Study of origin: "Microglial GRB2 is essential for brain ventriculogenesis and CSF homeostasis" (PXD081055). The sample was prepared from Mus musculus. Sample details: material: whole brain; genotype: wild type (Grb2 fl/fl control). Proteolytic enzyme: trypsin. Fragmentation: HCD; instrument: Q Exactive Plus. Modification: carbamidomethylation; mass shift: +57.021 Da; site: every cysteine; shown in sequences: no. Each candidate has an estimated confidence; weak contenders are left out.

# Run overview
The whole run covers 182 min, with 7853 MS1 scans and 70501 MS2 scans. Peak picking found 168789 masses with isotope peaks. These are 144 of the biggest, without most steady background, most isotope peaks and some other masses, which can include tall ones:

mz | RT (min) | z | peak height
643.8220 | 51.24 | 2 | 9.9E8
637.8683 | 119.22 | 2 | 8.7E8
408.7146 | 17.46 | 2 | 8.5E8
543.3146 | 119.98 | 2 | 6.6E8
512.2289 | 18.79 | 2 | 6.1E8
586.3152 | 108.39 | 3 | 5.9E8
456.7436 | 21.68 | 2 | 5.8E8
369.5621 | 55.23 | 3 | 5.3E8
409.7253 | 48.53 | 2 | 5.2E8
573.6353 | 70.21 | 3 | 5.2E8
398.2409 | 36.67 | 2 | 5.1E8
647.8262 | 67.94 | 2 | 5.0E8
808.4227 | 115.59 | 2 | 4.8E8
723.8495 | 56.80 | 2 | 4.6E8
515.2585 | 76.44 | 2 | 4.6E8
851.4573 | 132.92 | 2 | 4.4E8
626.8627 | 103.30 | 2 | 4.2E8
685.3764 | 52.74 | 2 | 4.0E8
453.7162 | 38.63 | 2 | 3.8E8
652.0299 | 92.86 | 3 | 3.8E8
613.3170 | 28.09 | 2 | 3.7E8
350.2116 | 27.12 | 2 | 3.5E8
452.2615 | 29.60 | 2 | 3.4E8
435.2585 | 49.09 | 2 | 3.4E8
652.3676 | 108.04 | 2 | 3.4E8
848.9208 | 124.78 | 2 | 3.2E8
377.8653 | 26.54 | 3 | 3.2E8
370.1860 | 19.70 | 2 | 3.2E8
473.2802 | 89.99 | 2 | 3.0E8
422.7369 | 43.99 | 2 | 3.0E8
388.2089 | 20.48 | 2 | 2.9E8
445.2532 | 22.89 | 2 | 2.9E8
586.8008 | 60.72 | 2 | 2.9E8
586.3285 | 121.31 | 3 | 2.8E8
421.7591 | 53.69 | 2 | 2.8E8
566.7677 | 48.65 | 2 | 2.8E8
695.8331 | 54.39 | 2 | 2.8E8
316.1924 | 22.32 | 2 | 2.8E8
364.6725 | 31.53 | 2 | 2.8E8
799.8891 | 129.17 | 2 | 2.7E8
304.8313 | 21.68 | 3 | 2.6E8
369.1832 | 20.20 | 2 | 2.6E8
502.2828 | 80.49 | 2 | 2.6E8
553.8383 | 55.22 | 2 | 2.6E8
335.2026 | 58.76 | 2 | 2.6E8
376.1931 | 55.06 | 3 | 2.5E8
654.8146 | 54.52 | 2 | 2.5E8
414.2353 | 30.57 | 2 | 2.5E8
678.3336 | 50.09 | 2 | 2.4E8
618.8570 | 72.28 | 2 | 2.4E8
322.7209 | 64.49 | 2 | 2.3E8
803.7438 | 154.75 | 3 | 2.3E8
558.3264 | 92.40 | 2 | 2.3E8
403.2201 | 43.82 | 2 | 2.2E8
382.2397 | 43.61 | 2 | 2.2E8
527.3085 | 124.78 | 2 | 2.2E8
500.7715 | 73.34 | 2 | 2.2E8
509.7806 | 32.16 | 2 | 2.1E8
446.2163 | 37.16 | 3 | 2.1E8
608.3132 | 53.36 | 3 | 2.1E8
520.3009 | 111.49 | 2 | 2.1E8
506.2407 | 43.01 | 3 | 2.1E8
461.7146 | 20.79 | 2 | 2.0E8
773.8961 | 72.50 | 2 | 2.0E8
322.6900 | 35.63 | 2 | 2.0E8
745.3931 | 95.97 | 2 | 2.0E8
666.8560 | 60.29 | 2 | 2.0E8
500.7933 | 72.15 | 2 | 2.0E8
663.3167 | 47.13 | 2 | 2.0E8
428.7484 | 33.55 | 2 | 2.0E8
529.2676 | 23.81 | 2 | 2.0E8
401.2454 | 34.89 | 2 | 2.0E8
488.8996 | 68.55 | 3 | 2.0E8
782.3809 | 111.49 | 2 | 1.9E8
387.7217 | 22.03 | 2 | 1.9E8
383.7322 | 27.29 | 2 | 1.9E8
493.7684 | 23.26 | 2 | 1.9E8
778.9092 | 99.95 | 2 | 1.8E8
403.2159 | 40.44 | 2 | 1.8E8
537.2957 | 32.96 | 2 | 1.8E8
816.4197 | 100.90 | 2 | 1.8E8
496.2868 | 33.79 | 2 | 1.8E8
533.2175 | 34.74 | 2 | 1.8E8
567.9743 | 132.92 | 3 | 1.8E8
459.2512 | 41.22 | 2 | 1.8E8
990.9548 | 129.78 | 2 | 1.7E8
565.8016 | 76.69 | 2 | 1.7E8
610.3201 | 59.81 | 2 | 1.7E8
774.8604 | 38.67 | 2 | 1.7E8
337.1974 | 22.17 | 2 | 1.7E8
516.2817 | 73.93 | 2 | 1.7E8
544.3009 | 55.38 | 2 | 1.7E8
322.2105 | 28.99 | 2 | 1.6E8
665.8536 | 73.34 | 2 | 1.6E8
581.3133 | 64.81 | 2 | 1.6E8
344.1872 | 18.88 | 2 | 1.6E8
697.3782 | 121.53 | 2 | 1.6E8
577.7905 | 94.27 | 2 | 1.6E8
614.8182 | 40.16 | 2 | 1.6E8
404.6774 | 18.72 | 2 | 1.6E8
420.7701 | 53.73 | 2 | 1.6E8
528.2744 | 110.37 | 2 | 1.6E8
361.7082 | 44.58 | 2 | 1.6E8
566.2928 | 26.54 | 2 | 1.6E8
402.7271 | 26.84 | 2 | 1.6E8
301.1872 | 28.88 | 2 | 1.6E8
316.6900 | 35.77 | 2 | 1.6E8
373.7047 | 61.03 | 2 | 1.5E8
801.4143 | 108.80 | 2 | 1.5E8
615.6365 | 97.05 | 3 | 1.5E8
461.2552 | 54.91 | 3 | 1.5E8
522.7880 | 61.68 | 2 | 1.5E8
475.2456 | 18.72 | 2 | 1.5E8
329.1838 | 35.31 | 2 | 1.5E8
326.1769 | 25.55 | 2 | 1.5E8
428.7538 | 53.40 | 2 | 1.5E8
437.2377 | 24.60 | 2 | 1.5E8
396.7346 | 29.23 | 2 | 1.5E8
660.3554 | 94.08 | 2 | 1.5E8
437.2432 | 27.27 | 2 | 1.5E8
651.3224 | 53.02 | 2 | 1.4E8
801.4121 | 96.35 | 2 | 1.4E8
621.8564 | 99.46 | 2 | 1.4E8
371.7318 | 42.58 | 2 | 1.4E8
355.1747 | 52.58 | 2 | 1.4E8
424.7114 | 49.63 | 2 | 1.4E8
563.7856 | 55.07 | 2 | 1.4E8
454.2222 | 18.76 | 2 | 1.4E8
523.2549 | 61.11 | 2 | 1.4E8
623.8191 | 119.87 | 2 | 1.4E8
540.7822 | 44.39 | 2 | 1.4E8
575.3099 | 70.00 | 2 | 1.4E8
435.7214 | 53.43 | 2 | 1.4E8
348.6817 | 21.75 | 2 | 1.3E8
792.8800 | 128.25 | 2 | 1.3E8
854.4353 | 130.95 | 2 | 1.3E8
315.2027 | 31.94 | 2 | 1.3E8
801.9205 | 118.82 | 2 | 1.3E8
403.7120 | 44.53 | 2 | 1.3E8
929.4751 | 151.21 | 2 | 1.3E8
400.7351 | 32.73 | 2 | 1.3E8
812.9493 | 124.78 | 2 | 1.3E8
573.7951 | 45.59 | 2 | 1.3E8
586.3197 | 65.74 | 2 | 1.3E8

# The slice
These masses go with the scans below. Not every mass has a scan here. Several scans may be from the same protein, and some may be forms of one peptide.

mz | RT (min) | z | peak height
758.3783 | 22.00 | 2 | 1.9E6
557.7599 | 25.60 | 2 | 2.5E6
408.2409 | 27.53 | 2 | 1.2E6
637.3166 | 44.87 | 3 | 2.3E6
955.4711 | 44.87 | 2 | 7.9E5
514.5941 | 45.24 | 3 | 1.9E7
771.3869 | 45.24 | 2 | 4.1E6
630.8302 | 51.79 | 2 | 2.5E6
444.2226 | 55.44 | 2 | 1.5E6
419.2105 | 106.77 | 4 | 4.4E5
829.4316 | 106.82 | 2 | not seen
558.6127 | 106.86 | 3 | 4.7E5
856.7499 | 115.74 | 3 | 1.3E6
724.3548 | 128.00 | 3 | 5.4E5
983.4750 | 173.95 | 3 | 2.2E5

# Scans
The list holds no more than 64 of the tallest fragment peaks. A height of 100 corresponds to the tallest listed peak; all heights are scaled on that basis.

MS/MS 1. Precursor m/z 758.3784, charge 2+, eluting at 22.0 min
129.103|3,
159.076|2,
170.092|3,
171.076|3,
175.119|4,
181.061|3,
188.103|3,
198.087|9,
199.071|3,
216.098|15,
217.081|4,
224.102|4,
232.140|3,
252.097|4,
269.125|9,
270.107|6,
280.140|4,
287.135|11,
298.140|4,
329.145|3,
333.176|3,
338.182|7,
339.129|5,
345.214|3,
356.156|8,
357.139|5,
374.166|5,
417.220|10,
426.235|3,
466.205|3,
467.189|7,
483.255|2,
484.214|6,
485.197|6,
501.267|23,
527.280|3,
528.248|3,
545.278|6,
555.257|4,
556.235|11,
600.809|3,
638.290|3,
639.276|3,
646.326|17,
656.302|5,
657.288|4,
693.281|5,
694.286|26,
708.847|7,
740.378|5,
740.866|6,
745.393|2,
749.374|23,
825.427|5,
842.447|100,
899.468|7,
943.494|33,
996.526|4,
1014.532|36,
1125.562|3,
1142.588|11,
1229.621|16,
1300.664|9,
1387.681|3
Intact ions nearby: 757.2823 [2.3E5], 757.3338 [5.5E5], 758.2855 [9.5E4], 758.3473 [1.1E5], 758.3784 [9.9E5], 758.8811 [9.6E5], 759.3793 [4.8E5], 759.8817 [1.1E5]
ID: QSASQATPVTQGQGR
Confidence in the match: very high
Source protein: Synapsin-1 (Syn1, O88935)
Annotation: 159.076 is int SA, 175.119 is y1, 188.103 is a2, 198.087 is b2-H2O, 199.071 is b2-NH3, 216.098 is b2, 232.140 is y2, 269.125 is b3-H2O, 270.107 is b3-NH3, 287.135 is b3, 356.156 is b4-H2O, 357.139 is b4-NH3, 374.166 is b4, 417.220 is y4, 426.235 is int PVTQ, 483.255 is int PVTQG, 484.214 is b5-H2O, 485.197 is b5-NH3, 528.248 is y5-NH3, 545.278 is y5, 555.257 is b6-H2O, 556.235 is b6-NH3, 646.326 is y6, 656.302 is b7-H2O, 657.288 is b7-NH3, 745.393 is y7, 749.374 is prec-H2O²⁺, 825.427 is y8-NH3, 842.447 is y8, 943.494 is y9, 996.526 is y10-H2O, 1014.532 is y10, 1125.562 is y11-NH3, 1142.588 is y11, 1229.621 is y12, 1300.664 is y13, 1387.681 is y14

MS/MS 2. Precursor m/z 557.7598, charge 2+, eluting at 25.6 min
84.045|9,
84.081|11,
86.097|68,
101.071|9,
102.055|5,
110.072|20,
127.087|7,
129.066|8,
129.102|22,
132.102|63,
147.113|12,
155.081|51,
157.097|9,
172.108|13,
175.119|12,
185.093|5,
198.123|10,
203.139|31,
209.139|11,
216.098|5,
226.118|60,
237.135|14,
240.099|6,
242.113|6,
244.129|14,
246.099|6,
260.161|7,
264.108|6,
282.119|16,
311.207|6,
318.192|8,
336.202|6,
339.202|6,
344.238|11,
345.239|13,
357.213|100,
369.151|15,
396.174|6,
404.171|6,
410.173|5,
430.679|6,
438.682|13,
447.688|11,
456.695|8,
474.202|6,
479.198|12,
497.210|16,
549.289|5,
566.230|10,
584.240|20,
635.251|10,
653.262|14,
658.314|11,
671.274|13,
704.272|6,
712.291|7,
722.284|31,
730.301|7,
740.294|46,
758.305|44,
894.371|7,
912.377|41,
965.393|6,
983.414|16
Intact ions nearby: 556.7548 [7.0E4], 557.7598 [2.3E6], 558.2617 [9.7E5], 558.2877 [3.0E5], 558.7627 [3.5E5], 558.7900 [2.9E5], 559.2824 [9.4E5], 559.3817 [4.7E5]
ID: GSHSQSSSPGAL
Confidence in the match: very high
Source protein: Synapsin-1 (Syn1, O88935)
Annotation: 84.045 is immonium Q-NH3, 86.097 is immonium L/I, 101.071 is immonium Q, 110.072 is immonium H, 127.087 is int PG-CO, 129.066 is int GA, 132.102 is y1, 155.081 is int PG, 157.097 is int SP-CO, 185.093 is int SP, 203.139 is y2, 216.098 is int SQ, 226.118 is int PGA, 242.113 is int SPG, 260.161 is y3, 264.108 is b3-H2O, 282.119 is b3, 339.202 is y4-H2O, 357.213 is y4, 369.151 is b4, 447.688 is b10-H2O²⁺, 456.695 is b10²⁺, 479.198 is b5-H2O, 497.210 is b5, 566.230 is b6-H2O, 584.240 is b6, 653.262 is b7-H2O, 671.274 is b7, 740.294 is b8-H2O, 758.305 is b8, 894.371 is b10-H2O, 912.377 is b10, 983.414 is b11

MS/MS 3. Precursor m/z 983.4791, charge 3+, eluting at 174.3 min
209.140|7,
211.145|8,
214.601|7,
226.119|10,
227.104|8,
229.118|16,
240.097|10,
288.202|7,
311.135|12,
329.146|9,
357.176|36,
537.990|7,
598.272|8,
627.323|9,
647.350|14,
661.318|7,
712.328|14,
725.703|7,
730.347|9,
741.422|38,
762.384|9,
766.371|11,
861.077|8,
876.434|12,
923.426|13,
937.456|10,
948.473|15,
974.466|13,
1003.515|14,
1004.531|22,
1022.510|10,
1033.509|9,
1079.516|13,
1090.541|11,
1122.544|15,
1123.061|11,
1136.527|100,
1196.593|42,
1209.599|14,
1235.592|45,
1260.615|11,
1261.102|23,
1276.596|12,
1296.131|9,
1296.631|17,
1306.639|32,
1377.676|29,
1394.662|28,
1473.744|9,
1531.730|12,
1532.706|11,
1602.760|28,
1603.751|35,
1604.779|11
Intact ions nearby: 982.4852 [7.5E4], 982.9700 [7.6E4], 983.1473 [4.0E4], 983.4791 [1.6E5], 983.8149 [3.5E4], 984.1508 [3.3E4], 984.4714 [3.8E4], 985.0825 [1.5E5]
ID: VEQAEFSDLN[+0.9840]LVAHANGGFSVDMEVLR
Confidence in the match: low
Also possible: VEQAEFSDLNLVAHANGGFSVDMEVLR as its M+1 isotope (very low)
Deamidation and a 13C precursor both add about 1 Da.
Source protein: Synapsin-1 (Syn1, O88935)
Annotation, assuming the first: 229.118 is b2, 288.202 is y2, 311.135 is int EQA-H2O, 329.146 is int EQA, 357.176 is b3, 647.350 is y5, 762.384 is y6, 766.371 is y14²⁺, 948.473 is y8, 1079.516 is y20²⁺, 1123.061 is y21²⁺, 1196.593 is y22²⁺, 1209.599 is y11, 1261.102 is y23²⁺, 1296.631 is y24²⁺, 1394.662 is y13, 1531.730 is y14, 1602.760 is y15, 1603.751 is y15 13C

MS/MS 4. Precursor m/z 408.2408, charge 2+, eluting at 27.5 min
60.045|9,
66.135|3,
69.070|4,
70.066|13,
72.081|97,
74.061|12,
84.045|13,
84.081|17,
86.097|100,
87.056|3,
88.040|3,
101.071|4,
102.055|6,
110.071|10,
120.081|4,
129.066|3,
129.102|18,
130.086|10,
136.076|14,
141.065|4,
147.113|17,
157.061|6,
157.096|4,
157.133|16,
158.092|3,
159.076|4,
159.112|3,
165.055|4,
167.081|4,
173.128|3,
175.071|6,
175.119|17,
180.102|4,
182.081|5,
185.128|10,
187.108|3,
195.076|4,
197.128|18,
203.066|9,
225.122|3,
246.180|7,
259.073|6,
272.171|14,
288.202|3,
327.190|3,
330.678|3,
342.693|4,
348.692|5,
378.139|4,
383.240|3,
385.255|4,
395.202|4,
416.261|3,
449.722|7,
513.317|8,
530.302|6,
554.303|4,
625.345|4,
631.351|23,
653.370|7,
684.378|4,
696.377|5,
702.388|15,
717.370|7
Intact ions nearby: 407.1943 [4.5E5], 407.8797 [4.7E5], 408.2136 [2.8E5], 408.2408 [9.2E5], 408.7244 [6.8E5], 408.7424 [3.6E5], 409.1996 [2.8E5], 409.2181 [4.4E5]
ID: IATNQLR
Confidence in the match: very high
Source protein: Ras-specific guanine nucleotide-releasing factor 2 (Rasgrf2, P70392)
Annotation: 74.061 is immonium T, 84.045 is immonium Q-NH3, 86.097 is immonium L/I, 87.056 is immonium N, 101.071 is immonium Q, 157.133 is a2, 158.092 is y1-NH3, 175.119 is y1, 185.128 is b2, 288.202 is y2, 342.693 is y6-H2O²⁺, 416.261 is y3, 530.302 is y4, 631.351 is y5, 684.378 is y6-H2O, 702.388 is y6

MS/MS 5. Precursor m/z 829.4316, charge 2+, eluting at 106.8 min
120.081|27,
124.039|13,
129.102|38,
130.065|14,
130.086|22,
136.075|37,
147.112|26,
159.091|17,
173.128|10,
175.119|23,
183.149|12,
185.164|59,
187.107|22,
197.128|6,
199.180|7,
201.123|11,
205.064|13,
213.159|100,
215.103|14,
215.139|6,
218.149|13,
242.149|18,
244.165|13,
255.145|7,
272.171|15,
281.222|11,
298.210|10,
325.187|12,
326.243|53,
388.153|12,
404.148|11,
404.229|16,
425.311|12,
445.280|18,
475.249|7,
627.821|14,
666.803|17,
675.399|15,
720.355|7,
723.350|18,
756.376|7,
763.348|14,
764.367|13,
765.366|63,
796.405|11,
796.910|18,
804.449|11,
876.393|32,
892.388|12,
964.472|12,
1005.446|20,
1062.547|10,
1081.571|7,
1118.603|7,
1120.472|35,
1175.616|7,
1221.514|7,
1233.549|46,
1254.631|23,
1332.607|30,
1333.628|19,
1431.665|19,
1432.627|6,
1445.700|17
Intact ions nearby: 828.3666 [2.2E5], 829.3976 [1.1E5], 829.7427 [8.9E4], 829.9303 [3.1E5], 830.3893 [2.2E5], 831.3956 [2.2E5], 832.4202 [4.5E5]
ID: VLLVIDEPHTDWAK plus a sodium ion in place of a proton (+21.982 Da), site not determined
Confidence in the match: high
Source protein: Synapsin-1 (Syn1, O88935)
Annotation: 129.102 is y1-H2O, 130.086 is y1-NH3, 147.112 is y1, 159.091 is immonium W, 185.164 is a2, 201.123 is y2-NH3, 213.159 is b2, 218.149 is y2, 326.243 is b3, 404.229 is y3, 425.311 is b4, 627.821 is b11²⁺, 675.399 is b6, 723.350 is y12²⁺, 756.376 is b13²⁺, 804.449 is b7, 1120.472 is y9, 1233.549 is y10, 1254.631 is b11, 1332.607 is y11, 1445.700 is y12

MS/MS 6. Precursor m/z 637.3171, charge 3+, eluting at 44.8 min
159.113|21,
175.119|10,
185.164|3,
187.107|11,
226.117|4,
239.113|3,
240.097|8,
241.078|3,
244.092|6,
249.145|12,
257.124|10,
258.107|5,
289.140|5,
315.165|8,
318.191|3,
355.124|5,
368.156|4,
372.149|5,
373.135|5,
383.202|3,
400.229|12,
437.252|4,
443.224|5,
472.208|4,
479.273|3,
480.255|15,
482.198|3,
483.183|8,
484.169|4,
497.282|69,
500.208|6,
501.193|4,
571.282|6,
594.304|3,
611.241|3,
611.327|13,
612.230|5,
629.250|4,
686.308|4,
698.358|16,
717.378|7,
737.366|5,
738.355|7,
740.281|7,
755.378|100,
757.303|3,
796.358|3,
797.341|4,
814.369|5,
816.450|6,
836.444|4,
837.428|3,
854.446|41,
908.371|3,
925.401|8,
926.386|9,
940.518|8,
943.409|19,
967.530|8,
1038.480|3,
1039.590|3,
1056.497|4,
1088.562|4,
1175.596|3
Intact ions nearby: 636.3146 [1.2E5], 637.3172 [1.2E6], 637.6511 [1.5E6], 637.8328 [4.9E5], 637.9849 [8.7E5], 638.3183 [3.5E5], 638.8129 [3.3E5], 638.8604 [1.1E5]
ID: SVQQQDQELVGSNPPQR
Confidence in the match: very high
Source protein: A-type potassium channel modulatory protein DPP6 (Dpp6, Q80VM5)
Annotation: 159.113 is a2, 175.119 is y1, 187.107 is b2, 226.117 is int PQ, 240.097 is int QE-H2O, 244.092 is int QD, 249.145 is y4²⁺, 257.124 is int QQ, 258.107 is int QE, 315.165 is b3, 355.124 is int DQE-H2O, 372.149 is int QQD, 373.135 is int DQE, 383.202 is y3-NH3, 400.229 is y3, 443.224 is b4, 479.273 is y4-H2O, 480.255 is y4-NH3, 497.282 is y4, 500.208 is int QQQD, 501.193 is int QDQE, 571.282 is b5, 594.304 is y5-NH3, 611.327 is y5, 686.308 is b6, 698.358 is y6, 737.366 is y7-H2O, 738.355 is y7-NH3, 755.378 is y7, 796.358 is b7-H2O, 797.341 is b7-NH3, 814.369 is b7, 836.444 is y8-H2O, 837.428 is y8-NH3, 854.446 is y8, 925.401 is b8-H2O, 926.386 is b8-NH3, 943.409 is b8, 967.530 is y9, 1038.480 is b9-H2O, 1056.497 is b9

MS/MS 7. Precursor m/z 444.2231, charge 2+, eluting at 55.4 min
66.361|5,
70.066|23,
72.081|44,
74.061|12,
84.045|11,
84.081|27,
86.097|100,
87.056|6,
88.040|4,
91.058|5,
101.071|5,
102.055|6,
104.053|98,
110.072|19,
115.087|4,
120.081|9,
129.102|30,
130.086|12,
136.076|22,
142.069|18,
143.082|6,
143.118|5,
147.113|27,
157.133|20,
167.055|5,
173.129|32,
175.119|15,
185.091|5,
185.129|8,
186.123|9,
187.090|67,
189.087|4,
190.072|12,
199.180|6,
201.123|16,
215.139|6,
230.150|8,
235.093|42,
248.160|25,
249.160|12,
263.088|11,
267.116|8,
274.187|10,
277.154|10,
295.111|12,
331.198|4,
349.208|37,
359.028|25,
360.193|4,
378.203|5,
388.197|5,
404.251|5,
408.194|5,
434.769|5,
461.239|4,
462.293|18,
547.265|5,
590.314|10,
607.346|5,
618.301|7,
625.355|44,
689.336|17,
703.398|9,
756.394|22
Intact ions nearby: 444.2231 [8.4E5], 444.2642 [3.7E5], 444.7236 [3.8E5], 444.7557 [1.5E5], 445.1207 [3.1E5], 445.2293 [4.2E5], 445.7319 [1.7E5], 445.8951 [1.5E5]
ID: MMYLTTK
Confidence in the match: very high
Source protein: MAGUK p55 subfamily member 2 (Mpp2, Q9WV34)
Annotation: 74.061 is immonium T, 84.081 is immonium K-NH3, 86.097 is immonium L/I, 104.053 is immonium M, 129.102 is y1-H2O, 130.086 is y1-NH3, 136.076 is immonium Y, 147.113 is y1, 215.139 is int LT, 230.150 is y2-H2O, 235.093 is a2, 248.160 is y2, 249.160 is int YL-CO, 263.088 is b2, 267.116 is int MY-CO, 277.154 is int YL, 295.111 is int MY, 331.198 is y3-H2O, 349.208 is y3, 360.193 is int YLT-H2O, 378.203 is int YLT, 408.194 is int MYL, 462.293 is y4, 607.346 is y5-H2O, 625.355 is y5, 756.394 is y6

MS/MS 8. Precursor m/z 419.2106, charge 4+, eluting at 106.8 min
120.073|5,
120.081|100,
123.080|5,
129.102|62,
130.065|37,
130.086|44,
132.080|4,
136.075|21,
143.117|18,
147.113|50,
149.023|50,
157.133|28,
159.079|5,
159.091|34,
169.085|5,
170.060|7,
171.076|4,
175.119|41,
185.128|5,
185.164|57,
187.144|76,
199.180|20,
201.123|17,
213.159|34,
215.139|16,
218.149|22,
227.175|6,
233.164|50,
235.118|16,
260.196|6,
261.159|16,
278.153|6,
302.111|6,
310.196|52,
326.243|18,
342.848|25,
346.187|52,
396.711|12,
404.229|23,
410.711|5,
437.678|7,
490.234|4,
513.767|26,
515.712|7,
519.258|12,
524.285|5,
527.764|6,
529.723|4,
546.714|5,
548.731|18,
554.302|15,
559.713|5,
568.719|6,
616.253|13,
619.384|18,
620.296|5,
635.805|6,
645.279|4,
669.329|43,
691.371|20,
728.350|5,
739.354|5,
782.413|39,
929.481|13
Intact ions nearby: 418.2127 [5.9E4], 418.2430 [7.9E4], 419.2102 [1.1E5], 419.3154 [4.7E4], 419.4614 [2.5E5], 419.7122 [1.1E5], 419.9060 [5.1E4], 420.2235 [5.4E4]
Relative to scan 5, the neutral mass is about 15.96 Da heavier. Shared peaks include that scan's b2, b3, y1, y2 and y3. Moved by the same mass, divided by the ion's charge: scan 5's b6 to 691.371, b11²⁺ to 635.805.
ID: VLLVIDEPHTDWAK + a calcium ion in place of two protons (+37.947 Da) (site open)
Confidence in the match: high
Source protein: Synapsin-1 (Syn1, O88935)
Annotation: 129.102 is y1-H2O, 130.086 is y1-NH3, 147.113 is y1, 159.091 is immonium W, 185.164 is a2, 201.123 is y2-NH3, 213.159 is b2, 218.149 is y2, 326.243 is b3, 404.229 is y3, 519.258 is y4, 527.764 is b9²⁺, 559.713 is y9-H2O²⁺, 568.719 is y9²⁺, 616.253 is y10-H2O²⁺, 620.296 is y5, 635.805 is b11²⁺, 691.371 is b6, 739.354 is y6-H2O

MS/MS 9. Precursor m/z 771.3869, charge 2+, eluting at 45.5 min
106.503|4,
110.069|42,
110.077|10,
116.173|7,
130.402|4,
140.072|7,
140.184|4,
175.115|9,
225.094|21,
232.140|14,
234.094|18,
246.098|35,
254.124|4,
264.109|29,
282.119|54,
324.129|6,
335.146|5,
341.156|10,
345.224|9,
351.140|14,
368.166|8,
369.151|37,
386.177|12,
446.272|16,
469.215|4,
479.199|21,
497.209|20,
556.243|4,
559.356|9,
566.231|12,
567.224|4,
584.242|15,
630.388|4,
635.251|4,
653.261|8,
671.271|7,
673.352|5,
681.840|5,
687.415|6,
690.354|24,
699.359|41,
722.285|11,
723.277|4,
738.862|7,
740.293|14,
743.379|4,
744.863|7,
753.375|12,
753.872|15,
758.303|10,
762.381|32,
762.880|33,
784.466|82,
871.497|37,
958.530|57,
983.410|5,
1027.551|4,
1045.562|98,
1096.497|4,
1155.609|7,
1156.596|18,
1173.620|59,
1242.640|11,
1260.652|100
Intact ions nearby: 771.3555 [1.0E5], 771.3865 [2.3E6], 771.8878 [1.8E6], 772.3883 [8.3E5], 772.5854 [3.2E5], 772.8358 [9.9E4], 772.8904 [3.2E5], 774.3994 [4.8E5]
Against scan 2, the neutral mass is about 427.25 Da heavier. Shared peaks include scan 2's b3, b4, b5, b6, b7, b8 and b11. Shifted by that mass: scan 2's y1 to 559.356 (y5 here), y2 to 630.388 (y6 here), y3 to 687.415 (y7 here), y4 to 784.466 (y8 here).
ID: GSHSQSSSPGALTLGR
Confidence in the match: very high
Source protein: Synapsin-1 (Syn1, O88935)
Annotation: 110.069 is immonium H, 232.140 is y2, 254.124 is a3, 264.109 is b3-H2O, 282.119 is b3, 341.156 is a4, 345.224 is y3, 351.140 is b4-H2O, 369.151 is b4, 446.272 is y4, 469.215 is a5, 479.199 is b5-H2O, 497.209 is b5, 556.243 is a6, 559.356 is y5, 566.231 is b6-H2O, 584.242 is b6, 630.388 is y6, 653.261 is b7-H2O, 671.271 is b7, 687.415 is y7, 690.354 is y14-H2O²⁺, 699.359 is y14²⁺, 740.293 is b8-H2O, 758.303 is b8, 762.381 is prec-H2O²⁺, 762.880 is prec-H2O²⁺ 13C, 784.466 is y8, 871.497 is y9, 958.530 is y10, 983.410 is b11, 1027.551 is y11-H2O, 1045.562 is y11, 1096.497 is b12, 1155.609 is y12-H2O, 1156.596 is y12-NH3, 1173.620 is y12, 1242.640 is y13-H2O, 1260.652 is y13

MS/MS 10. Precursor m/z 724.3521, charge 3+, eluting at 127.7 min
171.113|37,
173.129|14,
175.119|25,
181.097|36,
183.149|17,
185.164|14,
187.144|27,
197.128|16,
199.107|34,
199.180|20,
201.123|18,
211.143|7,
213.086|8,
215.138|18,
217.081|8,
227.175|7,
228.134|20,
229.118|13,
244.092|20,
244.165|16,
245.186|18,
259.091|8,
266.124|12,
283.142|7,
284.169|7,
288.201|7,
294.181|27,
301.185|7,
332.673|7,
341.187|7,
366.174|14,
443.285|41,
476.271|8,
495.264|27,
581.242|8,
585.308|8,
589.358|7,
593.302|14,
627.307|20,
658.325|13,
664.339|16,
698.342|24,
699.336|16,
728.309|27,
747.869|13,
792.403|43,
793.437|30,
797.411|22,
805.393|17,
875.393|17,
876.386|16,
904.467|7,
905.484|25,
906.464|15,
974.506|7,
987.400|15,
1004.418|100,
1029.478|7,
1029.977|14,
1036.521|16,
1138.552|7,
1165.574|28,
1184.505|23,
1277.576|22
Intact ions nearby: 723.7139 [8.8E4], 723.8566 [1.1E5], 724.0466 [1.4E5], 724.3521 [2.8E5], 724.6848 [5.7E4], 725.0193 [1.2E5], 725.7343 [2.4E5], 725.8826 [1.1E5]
ID: LGTEEFPLIDQTFYPNHK plus a sodium ion in place of a proton (+21.982 Da), site not determined
Confidence in the match: low
Source protein: Synapsin-1 (Syn1, O88935), if the peptide is right
Annotation: 171.113 is b2, 244.165 is a3, 284.169 is y2, 495.264 is y4, 658.325 is y5, 699.336 is y11²⁺, 747.869 is y12²⁺, 805.393 is y6, 1029.478 is y17²⁺, 1029.977 is y17²⁺ 13C

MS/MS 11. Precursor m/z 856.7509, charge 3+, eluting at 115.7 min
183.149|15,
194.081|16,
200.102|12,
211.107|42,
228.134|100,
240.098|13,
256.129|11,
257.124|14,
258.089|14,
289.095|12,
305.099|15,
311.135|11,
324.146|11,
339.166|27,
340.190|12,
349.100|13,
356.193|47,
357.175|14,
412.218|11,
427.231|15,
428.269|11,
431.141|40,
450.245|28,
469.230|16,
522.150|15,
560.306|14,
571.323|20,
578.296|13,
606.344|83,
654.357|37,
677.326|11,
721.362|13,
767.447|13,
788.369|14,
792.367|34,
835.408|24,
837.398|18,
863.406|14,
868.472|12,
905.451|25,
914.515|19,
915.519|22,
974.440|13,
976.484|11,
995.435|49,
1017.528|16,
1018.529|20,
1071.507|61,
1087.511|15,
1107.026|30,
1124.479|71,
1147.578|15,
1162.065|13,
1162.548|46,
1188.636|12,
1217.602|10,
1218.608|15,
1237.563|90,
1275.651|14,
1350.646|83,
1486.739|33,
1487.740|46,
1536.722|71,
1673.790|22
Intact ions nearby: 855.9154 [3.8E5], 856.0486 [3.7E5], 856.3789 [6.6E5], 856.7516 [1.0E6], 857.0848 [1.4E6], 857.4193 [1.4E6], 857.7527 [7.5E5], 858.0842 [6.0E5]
ID: VQQAPIEEHWIIECNDGVFQR
Confidence in the match: very high
Source protein: Guanidinoacetate N-methyltransferase (Gamt, O35969)
Annotation: 200.102 is int QA, 211.107 is b2-NH3, 228.134 is b2, 257.124 is int QQ, 324.146 is int HW, 339.166 is b3-NH3, 340.190 is int PIE, 356.193 is b3, 427.231 is b4, 450.245 is y3, 469.230 is int PIEE, 721.362 is y6, 792.367 is int PIEEHW, 835.408 is y7, 837.398 is y13²⁺, 995.435 is y8, 1071.507 is y17²⁺, 1107.026 is y18²⁺, 1124.479 is y9, 1162.548 is y19-NH3²⁺, 1237.563 is y10, 1350.646 is y11, 1536.722 is y12, 1673.790 is y13

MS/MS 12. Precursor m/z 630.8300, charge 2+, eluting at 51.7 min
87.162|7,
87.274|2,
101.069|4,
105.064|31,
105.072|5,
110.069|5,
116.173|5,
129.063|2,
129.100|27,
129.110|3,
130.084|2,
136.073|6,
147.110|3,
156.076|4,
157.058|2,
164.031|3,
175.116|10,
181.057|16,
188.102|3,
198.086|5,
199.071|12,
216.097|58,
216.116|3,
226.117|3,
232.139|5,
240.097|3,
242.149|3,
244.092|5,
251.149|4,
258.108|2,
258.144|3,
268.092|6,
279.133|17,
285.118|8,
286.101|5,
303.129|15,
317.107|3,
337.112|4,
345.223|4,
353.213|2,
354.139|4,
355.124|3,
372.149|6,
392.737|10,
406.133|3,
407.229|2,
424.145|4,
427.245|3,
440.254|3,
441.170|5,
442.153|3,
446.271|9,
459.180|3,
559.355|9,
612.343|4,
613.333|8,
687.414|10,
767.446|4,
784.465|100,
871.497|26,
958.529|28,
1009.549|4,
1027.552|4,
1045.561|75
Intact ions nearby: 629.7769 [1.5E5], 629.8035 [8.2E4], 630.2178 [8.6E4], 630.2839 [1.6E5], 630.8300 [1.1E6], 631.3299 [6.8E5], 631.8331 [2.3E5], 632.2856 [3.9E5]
Against scan 9, this peptide measures about 281.11 Da lighter. Recurring here: scan 9's y3, y4, y5, y7, y8, y9, y10 and y11. Moved by the same mass: that scan's b5 to 216.097 (b2 here), b6 to 303.129 (b3 here).
ID: SQSSSPGALTLGR
Confidence in the match: very high
Source protein: Synapsin-1 (Syn1, O88935)
Annotation: 101.069 is immonium Q, 175.116 is y1, 188.102 is a2, 198.086 is b2-H2O, 199.071 is b2-NH3, 216.097 is b2, 226.117 is int PGA, 232.139 is y2, 242.149 is int GAL, 285.118 is b3-H2O, 286.101 is b3-NH3, 303.129 is b3, 345.223 is y3, 372.149 is b4-H2O, 392.737 is y8²⁺, 427.245 is y9-H2O²⁺, 446.271 is y4, 459.180 is b5-H2O, 559.355 is y5, 687.414 is y7, 767.446 is y8-NH3, 784.465 is y8, 871.497 is y9, 958.529 is y10, 1027.552 is y11-H2O, 1045.561 is y11

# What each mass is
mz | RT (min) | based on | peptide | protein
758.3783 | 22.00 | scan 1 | QSASQATPVTQGQGR | Syn1
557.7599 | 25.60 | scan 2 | GSHSQSSSPGAL | Syn1
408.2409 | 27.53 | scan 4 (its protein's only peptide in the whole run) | IATNQLR | Rasgrf2 (rests on one peptide)
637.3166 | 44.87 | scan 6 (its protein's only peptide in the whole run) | SVQQQDQELVGSNPPQR | Dpp6 (rests on one peptide)
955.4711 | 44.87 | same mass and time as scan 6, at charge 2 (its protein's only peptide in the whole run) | SVQQQDQELVGSNPPQR | Dpp6 (rests on one peptide)
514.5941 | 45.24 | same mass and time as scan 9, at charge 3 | GSHSQSSSPGALTLGR | Syn1
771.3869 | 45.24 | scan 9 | GSHSQSSSPGALTLGR | Syn1
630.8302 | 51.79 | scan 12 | SQSSSPGALTLGR | Syn1
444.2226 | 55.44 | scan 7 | MMYLTTK | Mpp2
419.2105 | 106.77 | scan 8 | VLLVIDEPHTDWAK plus a calcium ion in place of two protons (+37.947 Da), site not determined | Syn1
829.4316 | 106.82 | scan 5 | VLLVIDEPHTDWAK, carrying a sodium ion in place of a proton (+21.982 Da) at an undetermined site | Syn1
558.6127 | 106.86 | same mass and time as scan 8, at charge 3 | VLLVIDEPHTDWAK with a calcium ion in place of two protons (+37.947 Da) (unlocalised) | Syn1
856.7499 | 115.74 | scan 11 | VQQAPIEEHWIIECNDGVFQR | Gamt
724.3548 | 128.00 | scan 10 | LGTEEFPLIDQTFYPNHK plus a sodium ion in place of a proton (+21.982 Da), site not determined (only a guess) | Syn1, if the peptide is right
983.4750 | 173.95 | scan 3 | VEQAEFSDLN[+0.9840]LVAHANGGFSVDMEVLR (uncertain) | Syn1

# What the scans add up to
- Scans 1, 2, 3, 5, 8, 9 and 12: 6 peptides of Synapsin-1 (Syn1, O88935). These scans cover residues 115-128, 143-169, 431-446 and 517-531 of its 706 residues. Scan 10 may belong here too.